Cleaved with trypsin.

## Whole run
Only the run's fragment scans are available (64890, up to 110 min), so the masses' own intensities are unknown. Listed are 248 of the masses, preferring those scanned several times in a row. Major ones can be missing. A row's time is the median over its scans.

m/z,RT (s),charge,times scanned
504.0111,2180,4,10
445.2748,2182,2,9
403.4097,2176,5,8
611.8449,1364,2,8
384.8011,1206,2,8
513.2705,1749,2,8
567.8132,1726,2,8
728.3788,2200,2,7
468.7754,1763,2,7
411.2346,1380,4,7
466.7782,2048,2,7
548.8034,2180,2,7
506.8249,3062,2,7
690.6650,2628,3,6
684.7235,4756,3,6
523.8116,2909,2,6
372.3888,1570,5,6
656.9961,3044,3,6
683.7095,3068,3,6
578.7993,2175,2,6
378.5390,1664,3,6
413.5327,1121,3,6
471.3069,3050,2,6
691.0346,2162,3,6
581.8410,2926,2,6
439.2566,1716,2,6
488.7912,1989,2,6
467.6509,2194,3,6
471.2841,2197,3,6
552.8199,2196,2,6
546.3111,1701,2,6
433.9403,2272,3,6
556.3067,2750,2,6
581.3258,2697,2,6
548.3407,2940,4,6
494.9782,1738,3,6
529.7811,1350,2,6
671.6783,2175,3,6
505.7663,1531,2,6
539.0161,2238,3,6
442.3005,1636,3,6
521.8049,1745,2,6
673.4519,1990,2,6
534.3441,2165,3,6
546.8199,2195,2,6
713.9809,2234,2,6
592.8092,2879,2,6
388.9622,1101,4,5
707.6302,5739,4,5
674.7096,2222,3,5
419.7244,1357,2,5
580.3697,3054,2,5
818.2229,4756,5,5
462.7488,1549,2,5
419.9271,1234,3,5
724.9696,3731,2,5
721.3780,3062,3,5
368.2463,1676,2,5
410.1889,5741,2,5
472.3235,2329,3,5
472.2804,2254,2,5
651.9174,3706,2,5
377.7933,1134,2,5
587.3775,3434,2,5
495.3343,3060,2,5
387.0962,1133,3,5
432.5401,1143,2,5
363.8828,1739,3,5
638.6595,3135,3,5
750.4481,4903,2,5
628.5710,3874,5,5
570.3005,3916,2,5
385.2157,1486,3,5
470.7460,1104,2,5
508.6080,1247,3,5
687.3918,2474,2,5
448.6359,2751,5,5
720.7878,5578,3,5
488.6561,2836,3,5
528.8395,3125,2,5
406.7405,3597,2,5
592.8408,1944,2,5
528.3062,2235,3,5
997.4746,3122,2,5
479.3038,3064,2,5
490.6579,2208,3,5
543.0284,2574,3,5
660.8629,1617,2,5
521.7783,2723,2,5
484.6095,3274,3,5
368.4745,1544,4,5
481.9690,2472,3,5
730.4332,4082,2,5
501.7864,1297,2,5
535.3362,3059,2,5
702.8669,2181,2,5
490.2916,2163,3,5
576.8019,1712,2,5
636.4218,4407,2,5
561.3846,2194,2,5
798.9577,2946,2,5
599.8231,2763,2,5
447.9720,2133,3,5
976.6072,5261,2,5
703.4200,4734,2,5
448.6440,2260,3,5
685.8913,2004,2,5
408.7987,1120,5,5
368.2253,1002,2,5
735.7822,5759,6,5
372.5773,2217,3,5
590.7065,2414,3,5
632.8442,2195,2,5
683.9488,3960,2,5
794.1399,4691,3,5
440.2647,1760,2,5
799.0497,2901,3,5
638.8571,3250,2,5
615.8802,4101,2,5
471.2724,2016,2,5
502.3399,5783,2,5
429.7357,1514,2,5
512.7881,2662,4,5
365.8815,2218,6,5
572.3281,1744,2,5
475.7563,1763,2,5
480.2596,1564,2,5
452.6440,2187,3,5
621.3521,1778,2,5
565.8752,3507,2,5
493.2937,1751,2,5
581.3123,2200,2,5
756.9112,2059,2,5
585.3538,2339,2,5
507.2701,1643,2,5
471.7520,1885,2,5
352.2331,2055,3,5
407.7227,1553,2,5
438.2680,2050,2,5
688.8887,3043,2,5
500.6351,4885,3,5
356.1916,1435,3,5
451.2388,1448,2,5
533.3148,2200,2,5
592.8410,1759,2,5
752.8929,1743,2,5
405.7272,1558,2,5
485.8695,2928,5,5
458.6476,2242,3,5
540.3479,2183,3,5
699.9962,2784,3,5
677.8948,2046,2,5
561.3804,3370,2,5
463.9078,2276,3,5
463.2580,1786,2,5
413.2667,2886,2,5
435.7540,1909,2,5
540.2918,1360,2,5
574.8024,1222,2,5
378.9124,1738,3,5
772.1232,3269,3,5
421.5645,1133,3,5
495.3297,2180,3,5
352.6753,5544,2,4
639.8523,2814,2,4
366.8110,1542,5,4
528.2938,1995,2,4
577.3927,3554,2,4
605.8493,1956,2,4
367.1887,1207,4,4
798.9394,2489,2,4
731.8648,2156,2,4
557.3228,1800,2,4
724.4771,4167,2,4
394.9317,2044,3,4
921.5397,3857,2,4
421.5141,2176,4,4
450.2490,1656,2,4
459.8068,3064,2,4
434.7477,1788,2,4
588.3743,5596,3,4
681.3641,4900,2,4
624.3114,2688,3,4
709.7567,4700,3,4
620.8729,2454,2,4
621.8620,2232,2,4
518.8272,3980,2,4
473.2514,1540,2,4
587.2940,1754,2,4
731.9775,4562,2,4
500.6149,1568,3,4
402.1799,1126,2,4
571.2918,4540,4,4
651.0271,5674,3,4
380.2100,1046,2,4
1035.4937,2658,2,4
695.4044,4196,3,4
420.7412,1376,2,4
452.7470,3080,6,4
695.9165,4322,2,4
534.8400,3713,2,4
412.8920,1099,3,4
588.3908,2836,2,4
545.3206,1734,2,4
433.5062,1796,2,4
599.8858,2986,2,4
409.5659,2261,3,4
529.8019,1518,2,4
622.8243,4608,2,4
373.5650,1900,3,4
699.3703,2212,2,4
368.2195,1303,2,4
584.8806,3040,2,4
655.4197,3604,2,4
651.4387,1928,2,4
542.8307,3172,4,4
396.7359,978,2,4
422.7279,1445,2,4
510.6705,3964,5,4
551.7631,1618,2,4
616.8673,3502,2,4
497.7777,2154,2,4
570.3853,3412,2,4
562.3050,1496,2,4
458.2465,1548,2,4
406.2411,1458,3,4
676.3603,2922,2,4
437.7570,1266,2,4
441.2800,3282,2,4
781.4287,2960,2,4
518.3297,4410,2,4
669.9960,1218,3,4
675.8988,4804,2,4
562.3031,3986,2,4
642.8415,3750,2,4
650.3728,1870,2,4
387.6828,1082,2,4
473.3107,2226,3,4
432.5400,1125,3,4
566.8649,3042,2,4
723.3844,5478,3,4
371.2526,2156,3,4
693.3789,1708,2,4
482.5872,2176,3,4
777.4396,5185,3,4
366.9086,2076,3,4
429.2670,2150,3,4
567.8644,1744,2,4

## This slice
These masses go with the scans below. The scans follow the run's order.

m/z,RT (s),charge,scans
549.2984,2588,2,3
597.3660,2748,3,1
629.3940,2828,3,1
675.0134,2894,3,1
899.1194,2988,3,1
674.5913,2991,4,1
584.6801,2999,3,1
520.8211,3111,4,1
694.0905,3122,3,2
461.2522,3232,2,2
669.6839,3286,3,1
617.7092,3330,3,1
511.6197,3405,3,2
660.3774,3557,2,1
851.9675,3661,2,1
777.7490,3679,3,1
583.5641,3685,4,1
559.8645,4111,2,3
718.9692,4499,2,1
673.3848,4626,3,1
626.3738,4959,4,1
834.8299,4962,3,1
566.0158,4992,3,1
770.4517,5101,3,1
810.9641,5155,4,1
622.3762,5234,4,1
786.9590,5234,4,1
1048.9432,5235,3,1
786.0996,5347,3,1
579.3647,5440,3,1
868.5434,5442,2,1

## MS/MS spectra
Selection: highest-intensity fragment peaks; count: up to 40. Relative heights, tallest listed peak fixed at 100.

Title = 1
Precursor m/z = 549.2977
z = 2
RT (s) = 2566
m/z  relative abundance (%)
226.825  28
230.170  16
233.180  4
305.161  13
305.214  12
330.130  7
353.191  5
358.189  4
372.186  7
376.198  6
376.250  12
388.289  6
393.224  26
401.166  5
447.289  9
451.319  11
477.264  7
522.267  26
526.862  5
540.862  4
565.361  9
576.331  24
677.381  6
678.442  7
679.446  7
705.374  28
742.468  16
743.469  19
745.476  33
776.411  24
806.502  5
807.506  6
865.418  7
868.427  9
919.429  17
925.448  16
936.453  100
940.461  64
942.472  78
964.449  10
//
Proposed sequence: (+304.21)-AAEEAFR
Confidence in the match: 99%
Peak identities: 705.374: b4 | 522.267: y4 | 393.224: y3 | 776.411: b5 | 576.331: b3 | 305.161: y2-NH3 | 376.250: b1 | 305.214: intact tag | 447.289: b2 | 330.130: int. AEE | 677.381: a4 | 376.198: y3-NH3 | 401.166: int. AEEA

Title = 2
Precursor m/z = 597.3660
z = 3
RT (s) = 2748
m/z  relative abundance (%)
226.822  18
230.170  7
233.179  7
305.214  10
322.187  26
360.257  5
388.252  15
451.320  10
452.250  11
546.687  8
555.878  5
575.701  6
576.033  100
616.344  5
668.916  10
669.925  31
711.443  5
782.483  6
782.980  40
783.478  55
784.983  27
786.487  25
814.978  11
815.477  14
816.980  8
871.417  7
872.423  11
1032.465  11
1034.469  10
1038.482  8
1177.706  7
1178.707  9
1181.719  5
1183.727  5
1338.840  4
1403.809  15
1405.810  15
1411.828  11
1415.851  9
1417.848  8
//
Proposed sequence: (+304.21)-M(+15.99)PMVQK(+304.21)K(+304.21)
Confidence in the match: 90%
Peak identities: 576.033: prec-CH4SO+++ | 669.925: y6++ | 452.250: b1 | 451.320: y1 | 305.214: intact tag | 555.878: y4++ | 616.344: b3-CH4SO | 1338.840: y6

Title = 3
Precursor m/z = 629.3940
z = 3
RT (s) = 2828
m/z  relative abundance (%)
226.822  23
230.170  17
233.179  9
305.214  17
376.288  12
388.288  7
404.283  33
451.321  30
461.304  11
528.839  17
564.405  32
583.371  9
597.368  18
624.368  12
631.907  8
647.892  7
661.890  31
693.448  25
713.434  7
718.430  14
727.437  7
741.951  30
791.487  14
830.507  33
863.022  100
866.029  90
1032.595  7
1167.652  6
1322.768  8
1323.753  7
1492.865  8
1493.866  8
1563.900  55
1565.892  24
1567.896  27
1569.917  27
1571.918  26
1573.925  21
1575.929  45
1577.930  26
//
Proposed sequence: (+304.21)-VGYK(+304.21)HELK(+304.21)
Confidence in the match: 99%
Peak identities: 404.283: b1 | 830.507: y4 | 564.405: y2 | 661.890: b6++ | 451.321: y1 | 741.951: y7++ | 693.448: y3 | 597.368: b5++ | 528.839: b4++ | 305.214: intact tag | 718.430: b7++ | 624.368: b3 | 376.288: a1 | 461.304: b2 | 631.907: y5++ | 1322.768: b6 | 713.434: y6++

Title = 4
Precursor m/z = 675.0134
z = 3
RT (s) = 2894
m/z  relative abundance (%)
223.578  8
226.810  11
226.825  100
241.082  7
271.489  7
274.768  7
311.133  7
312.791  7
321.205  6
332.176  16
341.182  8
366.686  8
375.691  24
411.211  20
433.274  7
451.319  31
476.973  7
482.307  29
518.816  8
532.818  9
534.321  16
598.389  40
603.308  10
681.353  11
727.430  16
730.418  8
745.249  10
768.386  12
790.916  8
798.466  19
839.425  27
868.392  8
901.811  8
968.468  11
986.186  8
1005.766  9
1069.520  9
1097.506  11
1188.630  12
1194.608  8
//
Proposed sequence: (+304.21)-QTM(+15.99)SAEEQAEFK(+304.21)
Confidence in the match: 99%
Peak identities: 598.389: y2 | 451.319: y1 | 839.425: b5 | 798.466: y4 | 727.430: y3 | 534.321: b2 | 768.386: b4 | 1097.506: b7 | 681.353: b3 | 968.468: b6 | 1069.520: a7 | 433.274: b1

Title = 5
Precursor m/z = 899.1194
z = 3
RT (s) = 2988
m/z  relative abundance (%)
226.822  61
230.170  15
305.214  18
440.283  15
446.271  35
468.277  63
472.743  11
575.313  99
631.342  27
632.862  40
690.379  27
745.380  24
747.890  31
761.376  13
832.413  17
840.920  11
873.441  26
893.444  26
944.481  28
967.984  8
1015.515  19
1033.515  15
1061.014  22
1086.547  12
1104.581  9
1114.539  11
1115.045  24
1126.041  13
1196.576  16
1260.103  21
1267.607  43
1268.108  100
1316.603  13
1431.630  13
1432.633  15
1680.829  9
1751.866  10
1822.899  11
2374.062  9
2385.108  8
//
Proposed sequence: (+304.21)-YYNQAAADDDK(+304.21)AADEAVTR
Confidence in the match: 99%
Peak identities: 575.313: y5 | 468.277: b1 | 632.862: y9++ | 446.271: y4 | 747.890: y11++ | 944.481: b5 | 690.379: y10++ | 631.342: b2 | 893.444: prec-NH3+++ | 873.441: b4 | 1115.045: y18++ isotope | 745.380: b3 | 1061.014: b14++ | 1015.515: b6 | 305.214: intact tag | 832.413: y8 | 1432.633: b10 isotope | 440.283: a1 | 761.376: y7 | 1431.630: b10 | 1316.603: b9 | 1086.547: b7 | 1114.539: y18++ | 840.920: y13++ | 1822.899: y15 | 1751.866: y14 | 1680.829: y13 | 967.984: b12++

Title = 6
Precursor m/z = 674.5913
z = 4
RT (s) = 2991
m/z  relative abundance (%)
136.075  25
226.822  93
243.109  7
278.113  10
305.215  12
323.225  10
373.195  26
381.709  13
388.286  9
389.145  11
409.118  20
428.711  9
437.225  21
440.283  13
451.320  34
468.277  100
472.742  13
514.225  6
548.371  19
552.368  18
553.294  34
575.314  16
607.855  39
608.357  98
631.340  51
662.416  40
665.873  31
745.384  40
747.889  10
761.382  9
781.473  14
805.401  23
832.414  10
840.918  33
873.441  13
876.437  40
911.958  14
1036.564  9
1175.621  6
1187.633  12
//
Same neutral mass as scan 5, at another charge and at about the same time. Recurring here: scan 5's b2, b3, b4, y5, y7, y8, y11++ and y13++.
Proposed sequence: (+304.21)-YYNQAAADDDK(+304.21)AADEAVTR
Confidence in the match: 99%
Peak identities: 468.277: b1 | 631.340: b2 | 745.384: b3 | 876.437: y14++ | 840.918: y13++ | 136.075: imm Y | 805.401: y12++ | 575.314: y5 | 911.958: y15++ | 440.283: a1 | 873.441: b4 | 305.215: intact tag | 747.889: y11++ | 832.414: y8 | 761.382: y7

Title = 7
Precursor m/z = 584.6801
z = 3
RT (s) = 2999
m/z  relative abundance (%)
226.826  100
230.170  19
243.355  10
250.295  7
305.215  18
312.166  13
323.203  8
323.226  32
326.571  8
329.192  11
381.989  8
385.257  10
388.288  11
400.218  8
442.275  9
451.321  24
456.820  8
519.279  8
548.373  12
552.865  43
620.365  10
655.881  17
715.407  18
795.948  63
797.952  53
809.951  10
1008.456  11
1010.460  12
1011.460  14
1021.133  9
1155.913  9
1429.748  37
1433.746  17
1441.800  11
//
Proposed sequence: unknown

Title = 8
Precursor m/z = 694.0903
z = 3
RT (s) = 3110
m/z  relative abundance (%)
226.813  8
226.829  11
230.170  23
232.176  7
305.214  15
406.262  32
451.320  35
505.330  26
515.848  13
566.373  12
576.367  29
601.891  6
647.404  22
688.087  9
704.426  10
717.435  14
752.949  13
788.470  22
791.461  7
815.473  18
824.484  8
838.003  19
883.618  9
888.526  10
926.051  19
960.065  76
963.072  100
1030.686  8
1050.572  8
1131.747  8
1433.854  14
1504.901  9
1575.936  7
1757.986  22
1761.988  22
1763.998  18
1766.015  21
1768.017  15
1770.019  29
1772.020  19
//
Proposed sequence: (+304.21)-TVAAGSSATFK(+304.21)K(+304.21)
Confidence in the match: 99%
Peak identities: 451.320: y1 | 406.262: b1 | 576.367: b3 | 505.330: b2 | 647.404: b4 | 788.470: y10++ | 838.003: y11++ | 815.473: b11++ | 305.214: intact tag | 717.435: y8++ | 1433.854: y8 | 515.848: y3++ | 752.949: y9++ | 566.373: y4++ | 704.426: b5 | 1504.901: y9 | 883.618: y2 | 688.087: prec-H2O+++ | 1050.572: b9 | 1131.747: y4 | 1030.686: y3 | 791.461: b6 | 1575.936: y10 | 601.891: y5++

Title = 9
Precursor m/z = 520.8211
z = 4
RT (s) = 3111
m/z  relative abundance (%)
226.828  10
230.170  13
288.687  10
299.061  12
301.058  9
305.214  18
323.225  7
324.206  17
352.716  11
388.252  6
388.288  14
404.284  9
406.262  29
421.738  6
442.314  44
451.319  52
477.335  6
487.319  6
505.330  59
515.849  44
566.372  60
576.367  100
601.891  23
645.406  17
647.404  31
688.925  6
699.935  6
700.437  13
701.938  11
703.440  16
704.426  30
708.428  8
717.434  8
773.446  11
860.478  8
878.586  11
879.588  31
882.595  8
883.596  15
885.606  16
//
The same neutral mass as scan 8, at another charge and at about the same time. The peaks in common include scan 8's b3, b4, b5, y1, y3++, y4++, y5++ and y8++.
Proposed sequence: (+304.21)-TVAAGSSATFK(+304.21)K(+304.21)
Confidence in the match: 99%
Peak identities: 576.367: b3 | 566.372: y4++ | 505.330: b2 | 451.319: y1 | 442.314: y2++ | 515.849: y3++ | 647.404: b4 | 704.426: b5 | 406.262: b1 | 601.891: y5++ | 305.214: intact tag | 645.406: y6++ | 773.446: b6-H2O | 708.428: y8-H2O++ | 717.434: y8++ | 860.478: b7-H2O | 487.319: b2-H2O | 477.335: a2 | 688.925: y7++

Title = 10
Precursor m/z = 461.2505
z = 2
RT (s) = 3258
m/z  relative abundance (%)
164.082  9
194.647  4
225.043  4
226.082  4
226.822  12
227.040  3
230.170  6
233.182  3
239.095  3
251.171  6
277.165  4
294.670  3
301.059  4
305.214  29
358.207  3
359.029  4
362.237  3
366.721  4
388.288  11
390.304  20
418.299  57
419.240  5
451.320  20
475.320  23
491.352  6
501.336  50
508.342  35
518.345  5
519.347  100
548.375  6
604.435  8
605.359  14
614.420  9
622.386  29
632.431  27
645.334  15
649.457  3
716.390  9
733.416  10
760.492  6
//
Proposed sequence: none found

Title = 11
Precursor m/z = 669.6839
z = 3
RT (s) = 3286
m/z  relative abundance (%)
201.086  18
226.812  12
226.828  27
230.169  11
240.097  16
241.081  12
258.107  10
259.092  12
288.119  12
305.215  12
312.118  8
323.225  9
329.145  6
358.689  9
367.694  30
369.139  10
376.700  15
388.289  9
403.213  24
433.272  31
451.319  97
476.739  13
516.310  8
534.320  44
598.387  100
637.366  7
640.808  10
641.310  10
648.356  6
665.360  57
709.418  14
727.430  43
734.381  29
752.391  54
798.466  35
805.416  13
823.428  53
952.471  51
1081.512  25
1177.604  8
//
Compared with scan 4, this peptide measures about 15.99 Da lighter. Recurring here: that scan's b1, b2, y1, y2, y3 and y4. Shifted by that mass: that scan's b3 to 665.360, b4 to 752.391, b5 to 823.428, b6 to 952.471, b7 to 1081.512.
Proposed sequence: (+304.21)-QTMSAEEQAEFK(+304.21)
Confidence in the match: 99%
Peak identities: 598.387: y2 | 451.319: y1 | 665.360: b3 | 752.391: b4 | 823.428: b5 | 952.471: b6 | 534.320: b2 | 727.430: y3 | 798.466: y4 | 433.272: b1 | 734.381: b4-H2O | 1081.512: b7 | 201.086: int. AE | 240.097: int. EQ-H2O | 709.418: y3-H2O | 805.416: b5-H2O | 259.092: int. EE | 305.215: intact tag | 288.119: int. SAE | 241.081: int. EE-H2O | 258.107: int. EQ | 516.310: b2-H2O | 637.366: a3 | 329.145: int. EQA

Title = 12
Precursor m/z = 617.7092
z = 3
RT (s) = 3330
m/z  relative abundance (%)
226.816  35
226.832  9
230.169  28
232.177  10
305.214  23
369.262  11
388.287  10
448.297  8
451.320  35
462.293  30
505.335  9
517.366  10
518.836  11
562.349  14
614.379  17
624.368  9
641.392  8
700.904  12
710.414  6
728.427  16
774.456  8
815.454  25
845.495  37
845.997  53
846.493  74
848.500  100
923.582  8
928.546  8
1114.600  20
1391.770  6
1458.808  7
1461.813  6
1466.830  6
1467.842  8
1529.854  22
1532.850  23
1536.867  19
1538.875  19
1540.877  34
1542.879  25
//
Proposed sequence: (+304.21)-K(+304.21)GEISSW(+3.99)K(+304.21)
Confidence in the match: 90%
Peak identities: 451.320: y1 | 462.293: b3++ | 815.454: y4 | 305.214: intact tag | 1114.600: y7 | 728.427: y3 | 562.349: b5++ | 700.904: b7++ | 518.836: b4++ | 369.262: b1++ | 624.368: y2-NH3 | 928.546: y5 | 923.582: b3 | 641.392: y2 | 710.414: y3-H2O

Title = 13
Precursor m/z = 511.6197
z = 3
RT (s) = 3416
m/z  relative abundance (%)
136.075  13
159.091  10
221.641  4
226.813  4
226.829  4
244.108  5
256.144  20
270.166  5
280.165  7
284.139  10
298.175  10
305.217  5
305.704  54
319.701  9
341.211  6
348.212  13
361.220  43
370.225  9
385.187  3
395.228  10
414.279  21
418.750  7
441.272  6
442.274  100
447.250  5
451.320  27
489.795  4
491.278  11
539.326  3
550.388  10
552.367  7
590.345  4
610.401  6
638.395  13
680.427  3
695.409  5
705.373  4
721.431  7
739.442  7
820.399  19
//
Proposed sequence: (+304.21)-ADVDDYVK(+304.21)
Confidence in the match: 99%
Peak identities: 451.320: y1 | 820.399: b5 | 136.075: imm Y | 491.278: b2 | 550.388: y2 | 590.345: b3 | 705.373: b4

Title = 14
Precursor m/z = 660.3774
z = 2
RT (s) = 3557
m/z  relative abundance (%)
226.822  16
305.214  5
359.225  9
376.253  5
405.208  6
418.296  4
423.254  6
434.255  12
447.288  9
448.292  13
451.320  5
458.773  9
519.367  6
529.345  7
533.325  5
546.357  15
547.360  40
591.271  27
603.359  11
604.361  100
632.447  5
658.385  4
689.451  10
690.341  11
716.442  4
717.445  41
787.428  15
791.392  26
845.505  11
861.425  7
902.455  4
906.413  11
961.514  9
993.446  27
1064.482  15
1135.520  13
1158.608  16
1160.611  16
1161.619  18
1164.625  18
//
Proposed sequence: (+304.21)-IDEEVALAR
Confidence in the match: 90%
Peak identities: 787.428: y7 | 961.514: b6 | 529.345: y5 | 533.325: b2 | 305.214: intact tag | 418.296: b1 | 902.455: y8 | 658.385: y6
Likely co-fragmented peptide: (+304.21)-ELGIQAASDTVGETER, charge 3, m/z 660.68; its peaks: 405.208: y3 | 591.271: y5 | 604.361: b3 | 690.341: y6 | 717.445: b4 | 791.392: y7 | 845.505: b5 | 906.413: y8 | 993.446: y9 | 1064.482: y10 | 1135.520: y11

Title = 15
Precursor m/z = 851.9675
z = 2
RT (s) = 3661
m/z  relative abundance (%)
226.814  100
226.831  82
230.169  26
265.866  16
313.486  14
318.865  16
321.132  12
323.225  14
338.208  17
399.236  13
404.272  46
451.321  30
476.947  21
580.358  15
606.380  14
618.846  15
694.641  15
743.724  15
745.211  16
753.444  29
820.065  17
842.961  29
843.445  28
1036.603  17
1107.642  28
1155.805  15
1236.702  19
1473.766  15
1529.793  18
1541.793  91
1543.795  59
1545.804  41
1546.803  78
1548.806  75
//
Proposed sequence: no reliable match

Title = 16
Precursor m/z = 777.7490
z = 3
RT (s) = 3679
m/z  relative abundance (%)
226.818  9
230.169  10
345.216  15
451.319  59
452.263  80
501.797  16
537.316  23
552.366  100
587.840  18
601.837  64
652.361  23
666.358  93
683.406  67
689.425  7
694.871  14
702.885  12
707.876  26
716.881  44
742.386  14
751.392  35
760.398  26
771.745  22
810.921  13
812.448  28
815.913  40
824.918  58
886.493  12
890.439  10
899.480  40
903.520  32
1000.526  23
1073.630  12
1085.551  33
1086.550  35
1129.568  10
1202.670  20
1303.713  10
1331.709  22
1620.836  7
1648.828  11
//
Proposed sequence: (+304.21)-IRDVDVAEETSEMTK(+304.21)
Confidence in the match: 99%
Peak identities: 552.366: y2 | 666.358: b9++ | 452.263: b5++ | 683.406: y3 | 601.837: b8++ | 451.319: y1 | 824.918: b12++ | 716.881: b10++ | 815.913: b12-H2O++ | 899.480: y5 | 751.392: b11-H2O++ | 903.520: b5 | 812.448: y4 | 707.876: b10-H2O++ | 760.398: b11++ | 537.316: b7++ | 1000.526: y6 | 1331.709: b9 | 771.745: prec-H2O+++ | 1202.670: b8 | 501.797: b6++ | 345.216: b3++ | 1073.630: b7 | 886.493: b5-NH3 | 1648.828: b12 | 890.439: b13++ | 1129.568: y7 | 1303.713: a9 | 689.425: b3 | 1620.836: a12

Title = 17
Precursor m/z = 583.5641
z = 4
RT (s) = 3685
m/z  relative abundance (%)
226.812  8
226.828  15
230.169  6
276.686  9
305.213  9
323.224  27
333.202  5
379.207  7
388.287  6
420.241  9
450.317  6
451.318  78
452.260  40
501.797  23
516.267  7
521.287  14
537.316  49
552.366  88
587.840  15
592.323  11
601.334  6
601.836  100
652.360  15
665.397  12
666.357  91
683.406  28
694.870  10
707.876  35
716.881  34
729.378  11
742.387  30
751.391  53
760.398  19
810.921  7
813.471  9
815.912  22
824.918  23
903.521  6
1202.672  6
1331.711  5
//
Same neutral mass as scan 16, at another charge and at about the same time. Shared peaks include that scan's b9, b9++, b10++, b11++, b12++, y1, y2 and y3.
Proposed sequence: (+304.21)-IRDVDVAEETSEMTK(+304.21)
Confidence in the match: 99%
Peak identities: 601.836: b8++ | 666.357: b9++ | 552.366: y2 | 451.318: y1 | 751.391: b11-H2O++ | 537.316: b7++ | 452.260: b5++ | 707.876: b10-H2O++ | 716.881: b10++ | 683.406: y3 | 501.797: b6++ | 824.918: b12++ | 815.912: b12-H2O++ | 760.398: b11++ | 665.397: y3-H2O | 276.686: y2++ | 305.213: intact tag | 1202.672: b8 | 903.521: b5 | 333.202: y3-H2O++ | 1331.711: b9

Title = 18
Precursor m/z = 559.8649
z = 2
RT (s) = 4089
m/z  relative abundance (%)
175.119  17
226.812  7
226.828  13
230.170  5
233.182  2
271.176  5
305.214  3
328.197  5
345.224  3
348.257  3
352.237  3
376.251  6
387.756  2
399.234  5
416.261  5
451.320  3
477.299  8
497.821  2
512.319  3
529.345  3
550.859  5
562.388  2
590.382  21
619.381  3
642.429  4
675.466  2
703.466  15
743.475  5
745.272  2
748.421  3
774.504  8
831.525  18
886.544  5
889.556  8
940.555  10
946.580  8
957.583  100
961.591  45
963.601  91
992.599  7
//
Proposed sequence: (+304.21)-ATLLAGIR
Confidence in the match: 99%
Peak identities: 590.382: b3 | 831.525: b6 | 175.119: y1 | 703.466: b4 | 477.299: b2 | 774.504: b5 | 376.251: b1 | 416.261: y4 | 550.859: prec-H2O++ | 743.475: y7 | 399.234: y4-NH3 | 328.197: y3-NH3 | 271.176: y2-NH3 | 642.429: y6 | 345.224: y3 | 529.345: y5 | 348.257: a1 | 305.214: intact tag | 512.319: y5-NH3 | 562.388: a3

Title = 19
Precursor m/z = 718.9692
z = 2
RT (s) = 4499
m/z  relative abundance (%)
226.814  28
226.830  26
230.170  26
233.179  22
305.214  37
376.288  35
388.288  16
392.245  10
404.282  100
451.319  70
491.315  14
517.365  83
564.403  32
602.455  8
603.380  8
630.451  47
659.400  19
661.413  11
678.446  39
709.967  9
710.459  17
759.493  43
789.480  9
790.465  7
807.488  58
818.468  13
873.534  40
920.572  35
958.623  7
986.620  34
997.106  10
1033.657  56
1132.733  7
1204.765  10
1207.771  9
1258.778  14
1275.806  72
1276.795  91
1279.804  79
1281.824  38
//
Proposed sequence: (+304.21)-VLIENLK(+304.21)
Confidence in the match: 95%
Peak identities: 404.282: b1 | 517.365: b2 | 451.319: y1 | 807.488: y4 | 1033.657: y6 | 630.451: b3 | 759.493: b4 | 873.534: b5 | 678.446: y3 | 305.214: intact tag | 920.572: y5 | 376.288: a1 | 986.620: b6 | 564.403: y2 | 710.459: prec-NH3++ | 661.413: y3-NH3 | 709.967: prec-H2O++ | 789.480: y4-H2O | 602.455: a3 | 790.465: y4-NH3 | 958.623: a6

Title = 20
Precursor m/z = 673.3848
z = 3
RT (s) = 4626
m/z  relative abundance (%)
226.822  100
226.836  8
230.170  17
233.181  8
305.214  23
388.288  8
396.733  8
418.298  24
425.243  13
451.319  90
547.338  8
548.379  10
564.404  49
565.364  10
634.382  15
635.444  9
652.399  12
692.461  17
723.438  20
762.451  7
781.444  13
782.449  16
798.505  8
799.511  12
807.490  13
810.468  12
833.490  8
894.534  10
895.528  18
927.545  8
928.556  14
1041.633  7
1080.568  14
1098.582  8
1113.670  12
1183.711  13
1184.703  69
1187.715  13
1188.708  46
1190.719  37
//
Proposed sequence: (+304.21)-FLSASGSGSLDGALK(+304.21)
Confidence in the match: 98%
Peak identities: 451.319: y1 | 564.404: y2 | 305.214: intact tag | 723.438: b4 | 692.461: y4 | 634.382: b3-H2O | 1080.568: b9-H2O | 807.490: y5 | 652.399: b3 | 810.468: b5 | 565.364: b2 | 635.444: y3 | 1098.582: b9

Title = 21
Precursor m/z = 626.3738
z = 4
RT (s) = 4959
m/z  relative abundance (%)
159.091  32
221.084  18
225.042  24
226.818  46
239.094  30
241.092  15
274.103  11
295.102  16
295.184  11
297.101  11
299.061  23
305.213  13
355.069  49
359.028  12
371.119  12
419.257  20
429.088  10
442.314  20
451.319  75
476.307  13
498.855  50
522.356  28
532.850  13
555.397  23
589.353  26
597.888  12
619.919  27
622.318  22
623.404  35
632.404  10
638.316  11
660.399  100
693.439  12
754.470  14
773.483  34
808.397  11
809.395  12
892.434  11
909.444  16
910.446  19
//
Proposed sequence: (+304.21)-NIGAISADAM(+15.99)EILK(+304.21)K(+304.21)
Confidence in the match: 99%
Peak identities: 660.399: b4 | 451.319: y1 | 498.855: y3++ | 773.483: b5 | 619.919: y5++ | 555.397: y4++ | 442.314: y2++ | 419.257: b1 | 305.213: intact tag | 693.439: y6++ | 274.103: int. SAD | 632.404: a4
Likely co-fragmented peptide: (+304.21)-MGEWTWGVTAK(+304.21), charge 3, m/z 625.34; its peaks: 522.356: y2 | 622.318: b3 | 623.404: y3 | 808.397: b4 | 909.444: b5

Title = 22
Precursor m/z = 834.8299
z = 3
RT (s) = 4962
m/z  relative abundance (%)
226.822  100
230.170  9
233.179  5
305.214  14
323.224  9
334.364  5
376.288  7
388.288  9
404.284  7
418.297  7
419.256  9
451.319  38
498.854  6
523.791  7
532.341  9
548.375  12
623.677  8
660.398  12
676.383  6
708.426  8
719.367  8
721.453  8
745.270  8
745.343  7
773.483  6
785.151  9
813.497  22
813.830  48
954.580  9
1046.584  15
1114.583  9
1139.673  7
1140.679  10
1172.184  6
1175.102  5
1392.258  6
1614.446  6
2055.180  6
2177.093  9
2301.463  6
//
The same neutral mass as scan 21, in a different charge state and at about the same time. Shared peaks include scan 21's b1, b4, b5, y1 and y3++.
Proposed sequence: (+304.21)-NIGAISADAM(+15.99)EILK(+304.21)K(+304.21)
Confidence in the match: 99%
Peak identities: 813.830: prec-CH4SO+++ isotope | 451.319: y1 | 813.497: prec-CH4SO+++ | 1046.584: b8 | 305.214: intact tag | 660.398: b4 | 419.256: b1 | 532.341: b2 | 773.483: b5 | 498.854: y3++

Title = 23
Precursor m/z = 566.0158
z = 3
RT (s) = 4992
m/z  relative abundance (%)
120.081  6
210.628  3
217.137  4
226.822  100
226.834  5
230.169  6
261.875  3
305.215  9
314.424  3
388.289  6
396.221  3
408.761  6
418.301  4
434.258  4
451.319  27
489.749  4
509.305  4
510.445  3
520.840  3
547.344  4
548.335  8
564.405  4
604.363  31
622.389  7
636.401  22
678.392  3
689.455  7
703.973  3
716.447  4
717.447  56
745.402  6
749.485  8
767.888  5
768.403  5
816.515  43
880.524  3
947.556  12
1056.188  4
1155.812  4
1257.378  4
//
Proposed sequence: (+304.21)-ELGIVMLANK(+304.21)
Confidence in the match: 99%
Peak identities: 717.447: b4 | 816.515: b5 | 604.363: b3 | 451.319: y1 | 636.401: y3 | 947.556: b6 | 305.215: intact tag | 749.485: y4 | 548.335: y2-NH3 | 689.455: a4 | 434.258: b1 | 547.344: b2 | 880.524: y5

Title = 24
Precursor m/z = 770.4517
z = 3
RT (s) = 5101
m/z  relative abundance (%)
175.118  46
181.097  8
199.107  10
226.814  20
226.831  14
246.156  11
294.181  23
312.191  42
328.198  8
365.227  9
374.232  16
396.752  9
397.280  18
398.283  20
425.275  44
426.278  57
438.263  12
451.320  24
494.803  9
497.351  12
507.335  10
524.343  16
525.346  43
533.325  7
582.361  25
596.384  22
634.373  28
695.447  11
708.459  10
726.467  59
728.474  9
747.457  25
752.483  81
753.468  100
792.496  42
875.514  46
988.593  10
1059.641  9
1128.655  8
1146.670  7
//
Proposed sequence: (+304.21)-IDTLQLASVGNTPLMK(+304.21)
Confidence in the match: 99%
Peak identities: 875.514: b5 | 792.496: y4 | 312.191: int. TPL | 634.373: b3 | 582.361: y2 | 747.457: b4 | 451.320: y1 | 294.181: int. TPL-H2O | 695.447: y3 | 988.593: b6 | 396.752: y4++ | 1059.641: b7 | 1128.655: b8-H2O | 533.325: b2 | 1146.670: b8

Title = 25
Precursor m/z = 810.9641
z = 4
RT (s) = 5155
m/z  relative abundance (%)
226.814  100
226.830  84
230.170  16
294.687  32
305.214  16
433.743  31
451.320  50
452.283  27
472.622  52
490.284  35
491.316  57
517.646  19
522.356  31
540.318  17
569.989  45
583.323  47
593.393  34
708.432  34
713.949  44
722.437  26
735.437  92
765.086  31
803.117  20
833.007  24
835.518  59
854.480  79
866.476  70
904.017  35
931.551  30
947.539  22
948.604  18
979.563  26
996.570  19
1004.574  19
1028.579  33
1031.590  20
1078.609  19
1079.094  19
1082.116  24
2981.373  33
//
Proposed sequence: (+304.21)-SVPFMLVTAESEQK(+304.21)HILEAAK(+304.21)
Confidence in the match: 99%
Peak identities: 735.437: b4 | 866.476: b5 | 835.518: y5 | 491.316: b2 | 451.320: y1 | 593.393: y3 | 522.356: y2 | 765.086: b15+++ | 931.551: y11++ | 979.563: b6 | 722.437: y4 | 1082.116: y14++ | 1031.590: y13++ | 948.604: y6 | 305.214: intact tag

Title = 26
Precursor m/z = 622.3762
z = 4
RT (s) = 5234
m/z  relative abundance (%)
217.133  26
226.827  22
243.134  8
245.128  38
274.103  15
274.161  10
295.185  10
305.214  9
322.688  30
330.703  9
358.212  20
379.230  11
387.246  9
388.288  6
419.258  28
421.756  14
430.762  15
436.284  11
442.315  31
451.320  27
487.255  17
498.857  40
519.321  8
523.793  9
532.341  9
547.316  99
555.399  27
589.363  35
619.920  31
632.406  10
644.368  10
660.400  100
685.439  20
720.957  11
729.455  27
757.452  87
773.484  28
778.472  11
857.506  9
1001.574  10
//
Relative to scan 21, this peptide measures about 15.99 Da lighter. Shared peaks include that scan's b1, b4, b5, y1, y2++, y3++, y4++ and y5++. Moved by the same mass, divided by the ion's charge: scan 21's y6++ to 685.439.
Proposed sequence: (+304.21)-NIGAISADAMEILK(+304.21)K(+304.21)
Confidence in the match: 99%
Peak identities: 660.400: b4 | 498.857: y3++ | 589.363: b3 | 442.315: y2++ | 619.920: y5++ | 419.258: b1 | 773.484: b5 | 555.399: y4++ | 451.320: y1 | 685.439: y6++ | 487.255: int. MEIL | 274.103: int. SAD | 778.472: y8++ | 720.957: y7++ | 632.406: a4 | 857.506: y10++ | 305.214: intact tag | 532.341: b2 | 519.321: y8+++ | 243.134: int. EI

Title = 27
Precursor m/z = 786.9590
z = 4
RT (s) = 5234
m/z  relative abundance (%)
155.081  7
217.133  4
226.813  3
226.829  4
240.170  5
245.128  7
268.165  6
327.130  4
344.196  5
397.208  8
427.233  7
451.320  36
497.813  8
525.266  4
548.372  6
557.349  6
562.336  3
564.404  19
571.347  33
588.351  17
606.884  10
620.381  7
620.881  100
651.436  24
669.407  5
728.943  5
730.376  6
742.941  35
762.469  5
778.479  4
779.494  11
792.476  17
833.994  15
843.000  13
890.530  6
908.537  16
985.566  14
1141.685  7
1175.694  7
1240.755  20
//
Proposed sequence: (+304.21)-K(+304.21)EGAFVPFVTLGDPGIEQSLK(+304.21)
Confidence in the match: 99%
Peak identities: 620.881: b6++ | 451.320: y1 | 742.941: b8++ | 571.347: b5++ | 651.436: y3 | 1240.755: b6 | 564.404: y2 | 792.476: b9++ | 588.351: y8++ | 908.537: y5 | 833.994: b10-H2O++ | 985.566: b13++ | 843.000: b10++ | 779.494: y4 | 397.208: int. PGIE | 497.813: b4++ | 155.081: int. PG | 1175.694: y8 | 1141.685: b5 | 245.128: int. PF | 890.530: y5-H2O | 268.165: int. PGI | 762.469: y4-NH3 | 344.196: int. FVP | 669.407: b7++ | 525.266: int. PGIEQ | 327.130: int. GDPG | 217.133: int. PF-CO | 562.336: b5-H2O++

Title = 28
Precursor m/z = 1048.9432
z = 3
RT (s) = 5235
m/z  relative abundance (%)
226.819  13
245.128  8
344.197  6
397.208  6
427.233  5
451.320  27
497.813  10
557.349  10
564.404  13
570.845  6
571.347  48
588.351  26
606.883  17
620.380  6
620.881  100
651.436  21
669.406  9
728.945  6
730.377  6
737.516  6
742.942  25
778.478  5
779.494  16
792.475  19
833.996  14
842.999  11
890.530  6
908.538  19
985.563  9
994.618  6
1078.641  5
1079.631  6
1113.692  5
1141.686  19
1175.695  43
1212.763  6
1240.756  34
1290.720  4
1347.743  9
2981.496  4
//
The same neutral mass as scan 27, at another charge and at about the same time. The peaks in common include scan 27's b13++, y1, y2, y3, y4, y5, y8 and y8++.
Proposed sequence: (+304.21)-K(+304.21)EGAFVPFVTLGDPGIEQSLK(+304.21)
Confidence in the match: 99%
Peak identities: 620.881: b6++ | 571.347: b5++ | 1175.695: y8 | 1240.756: b6 | 451.320: y1 | 588.351: y8++ | 742.942: b8++ | 651.436: y3 | 908.538: y5 | 792.475: b9++ | 1141.686: b5 | 779.494: y4 | 833.996: b10-H2O++ | 564.404: y2 | 842.999: b10++ | 497.813: b4++ | 985.563: b13++ | 669.406: b7++ | 1347.743: y10 | 245.128: int. PF | 994.618: b4 | 1212.763: a6 | 737.516: b1 | 397.208: int. PGIE | 890.530: y5-H2O | 344.197: int. FVP | 1078.641: y7 | 1113.692: a5 | 1290.720: y9

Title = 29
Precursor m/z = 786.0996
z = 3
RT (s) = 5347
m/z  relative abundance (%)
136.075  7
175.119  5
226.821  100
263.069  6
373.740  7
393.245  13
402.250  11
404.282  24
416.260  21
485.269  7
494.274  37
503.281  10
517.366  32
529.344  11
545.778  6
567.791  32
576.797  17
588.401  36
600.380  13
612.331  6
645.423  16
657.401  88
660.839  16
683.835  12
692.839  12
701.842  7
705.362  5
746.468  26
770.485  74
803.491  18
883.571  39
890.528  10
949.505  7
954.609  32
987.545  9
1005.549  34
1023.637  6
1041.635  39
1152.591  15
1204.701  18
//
Proposed sequence: (+304.21)-VIAGTGSDM(+15.99)YSAIIGAIGALR
Confidence in the match: 99%
Peak identities: 657.401: y7 | 770.485: y8 | 1041.635: y11 | 883.571: y9 | 588.401: b3 | 1005.549: b8 | 954.609: y10 | 517.366: b2 | 746.468: b5 | 404.282: b1 | 416.260: y4 | 803.491: b6 | 1204.701: y12 | 645.423: b4 | 1152.591: b9 | 600.380: y6 | 529.344: y5 | 890.528: b7 | 987.545: b8-H2O | 136.075: imm Y | 263.069: int. DM(+15.99) | 175.119: y1

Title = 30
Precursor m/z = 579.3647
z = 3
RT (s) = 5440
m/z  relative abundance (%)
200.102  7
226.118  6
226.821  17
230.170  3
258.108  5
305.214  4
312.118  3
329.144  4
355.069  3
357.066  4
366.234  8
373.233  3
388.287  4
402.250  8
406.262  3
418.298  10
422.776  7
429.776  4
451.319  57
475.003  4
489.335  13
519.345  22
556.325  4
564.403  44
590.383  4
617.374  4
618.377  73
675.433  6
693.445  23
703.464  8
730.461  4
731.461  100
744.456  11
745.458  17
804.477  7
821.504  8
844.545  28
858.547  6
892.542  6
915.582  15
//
Proposed sequence: (+304.21)-LAELLAQELK(+304.21)
Confidence in the match: 99%
Peak identities: 731.461: b4 | 618.377: b3 | 451.319: y1 | 564.403: y2 | 844.545: b5 | 693.445: y3 | 915.582: b6 | 489.335: b2 | 418.298: b1 | 402.250: y4-H2O++ | 821.504: y4 | 703.464: a4 | 804.477: y4-NH3 | 200.102: int. AQ | 675.433: y3-H2O | 892.542: y5 | 258.108: int. QE | 329.144: int. AQE | 305.214: intact tag | 590.383: a3

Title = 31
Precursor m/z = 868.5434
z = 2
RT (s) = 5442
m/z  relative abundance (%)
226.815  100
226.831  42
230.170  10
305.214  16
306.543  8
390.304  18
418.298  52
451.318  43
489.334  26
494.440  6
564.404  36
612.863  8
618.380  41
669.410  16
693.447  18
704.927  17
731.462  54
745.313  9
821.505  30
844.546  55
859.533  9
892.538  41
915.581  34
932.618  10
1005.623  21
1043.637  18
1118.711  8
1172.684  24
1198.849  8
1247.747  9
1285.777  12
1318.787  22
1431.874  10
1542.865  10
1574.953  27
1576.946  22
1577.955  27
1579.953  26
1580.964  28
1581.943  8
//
Same neutral mass as scan 30, in a different charge state and at about the same time. Recurring here: that scan's b4, b5, b6, y1, y2, y3, y4 and y5.
Proposed sequence: (+304.21)-LAELLAQELK(+304.21)
Confidence in the match: 99%
Peak identities: 844.546: b5 | 731.462: b4 | 418.298: b1 | 451.318: y1 | 892.538: y5 | 618.380: b3 | 564.404: y2 | 915.581: b6 | 821.505: y4 | 489.334: b2 | 1172.684: b8 | 1318.787: y9 | 1005.623: y6 | 693.447: y3 | 1043.637: b7 | 390.304: a1 | 305.214: intact tag | 1285.777: b9 | 1247.747: y8 | 859.533: prec-H2O++ | 1118.711: y7

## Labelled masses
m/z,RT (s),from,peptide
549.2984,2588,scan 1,(+304.21)-AAEEAFR
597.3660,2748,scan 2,(+304.21)-M(+15.99)PMVQK(+304.21)K(+304.21)
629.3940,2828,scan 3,(+304.21)-VGYK(+304.21)HELK(+304.21)
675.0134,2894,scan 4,(+304.21)-QTM(+15.99)SAEEQAEFK(+304.21)
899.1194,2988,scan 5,(+304.21)-YYNQAAADDDK(+304.21)AADEAVTR
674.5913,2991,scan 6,(+304.21)-YYNQAAADDDK(+304.21)AADEAVTR
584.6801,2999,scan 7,no label
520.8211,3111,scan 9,(+304.21)-TVAAGSSATFK(+304.21)K(+304.21)
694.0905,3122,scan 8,(+304.21)-TVAAGSSATFK(+304.21)K(+304.21)
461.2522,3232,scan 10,no label
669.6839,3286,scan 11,(+304.21)-QTMSAEEQAEFK(+304.21)
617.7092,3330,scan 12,(+304.21)-K(+304.21)GEISSW(+3.99)K(+304.21)
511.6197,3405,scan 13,(+304.21)-ADVDDYVK(+304.21)
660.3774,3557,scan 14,(+304.21)-IDEEVALAR
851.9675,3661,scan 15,no label
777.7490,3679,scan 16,(+304.21)-IRDVDVAEETSEMTK(+304.21)
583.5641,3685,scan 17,(+304.21)-IRDVDVAEETSEMTK(+304.21)
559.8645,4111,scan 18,(+304.21)-ATLLAGIR
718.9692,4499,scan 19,(+304.21)-VLIENLK(+304.21)
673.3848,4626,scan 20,(+304.21)-FLSASGSGSLDGALK(+304.21)
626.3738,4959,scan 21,(+304.21)-NIGAISADAM(+15.99)EILK(+304.21)K(+304.21)
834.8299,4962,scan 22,(+304.21)-NIGAISADAM(+15.99)EILK(+304.21)K(+304.21)
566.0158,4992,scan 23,(+304.21)-ELGIVMLANK(+304.21)
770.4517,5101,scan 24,(+304.21)-IDTLQLASVGNTPLMK(+304.21)
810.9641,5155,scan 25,(+304.21)-SVPFMLVTAESEQK(+304.21)HILEAAK(+304.21)
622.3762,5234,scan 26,(+304.21)-NIGAISADAMEILK(+304.21)K(+304.21)
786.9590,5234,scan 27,(+304.21)-K(+304.21)EGAFVPFVTLGDPGIEQSLK(+304.21)
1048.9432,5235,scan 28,(+304.21)-K(+304.21)EGAFVPFVTLGDPGIEQSLK(+304.21)
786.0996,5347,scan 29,(+304.21)-VIAGTGSDM(+15.99)YSAIIGAIGALR
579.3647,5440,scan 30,(+304.21)-LAELLAQELK(+304.21)
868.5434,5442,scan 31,(+304.21)-LAELLAQELK(+304.21)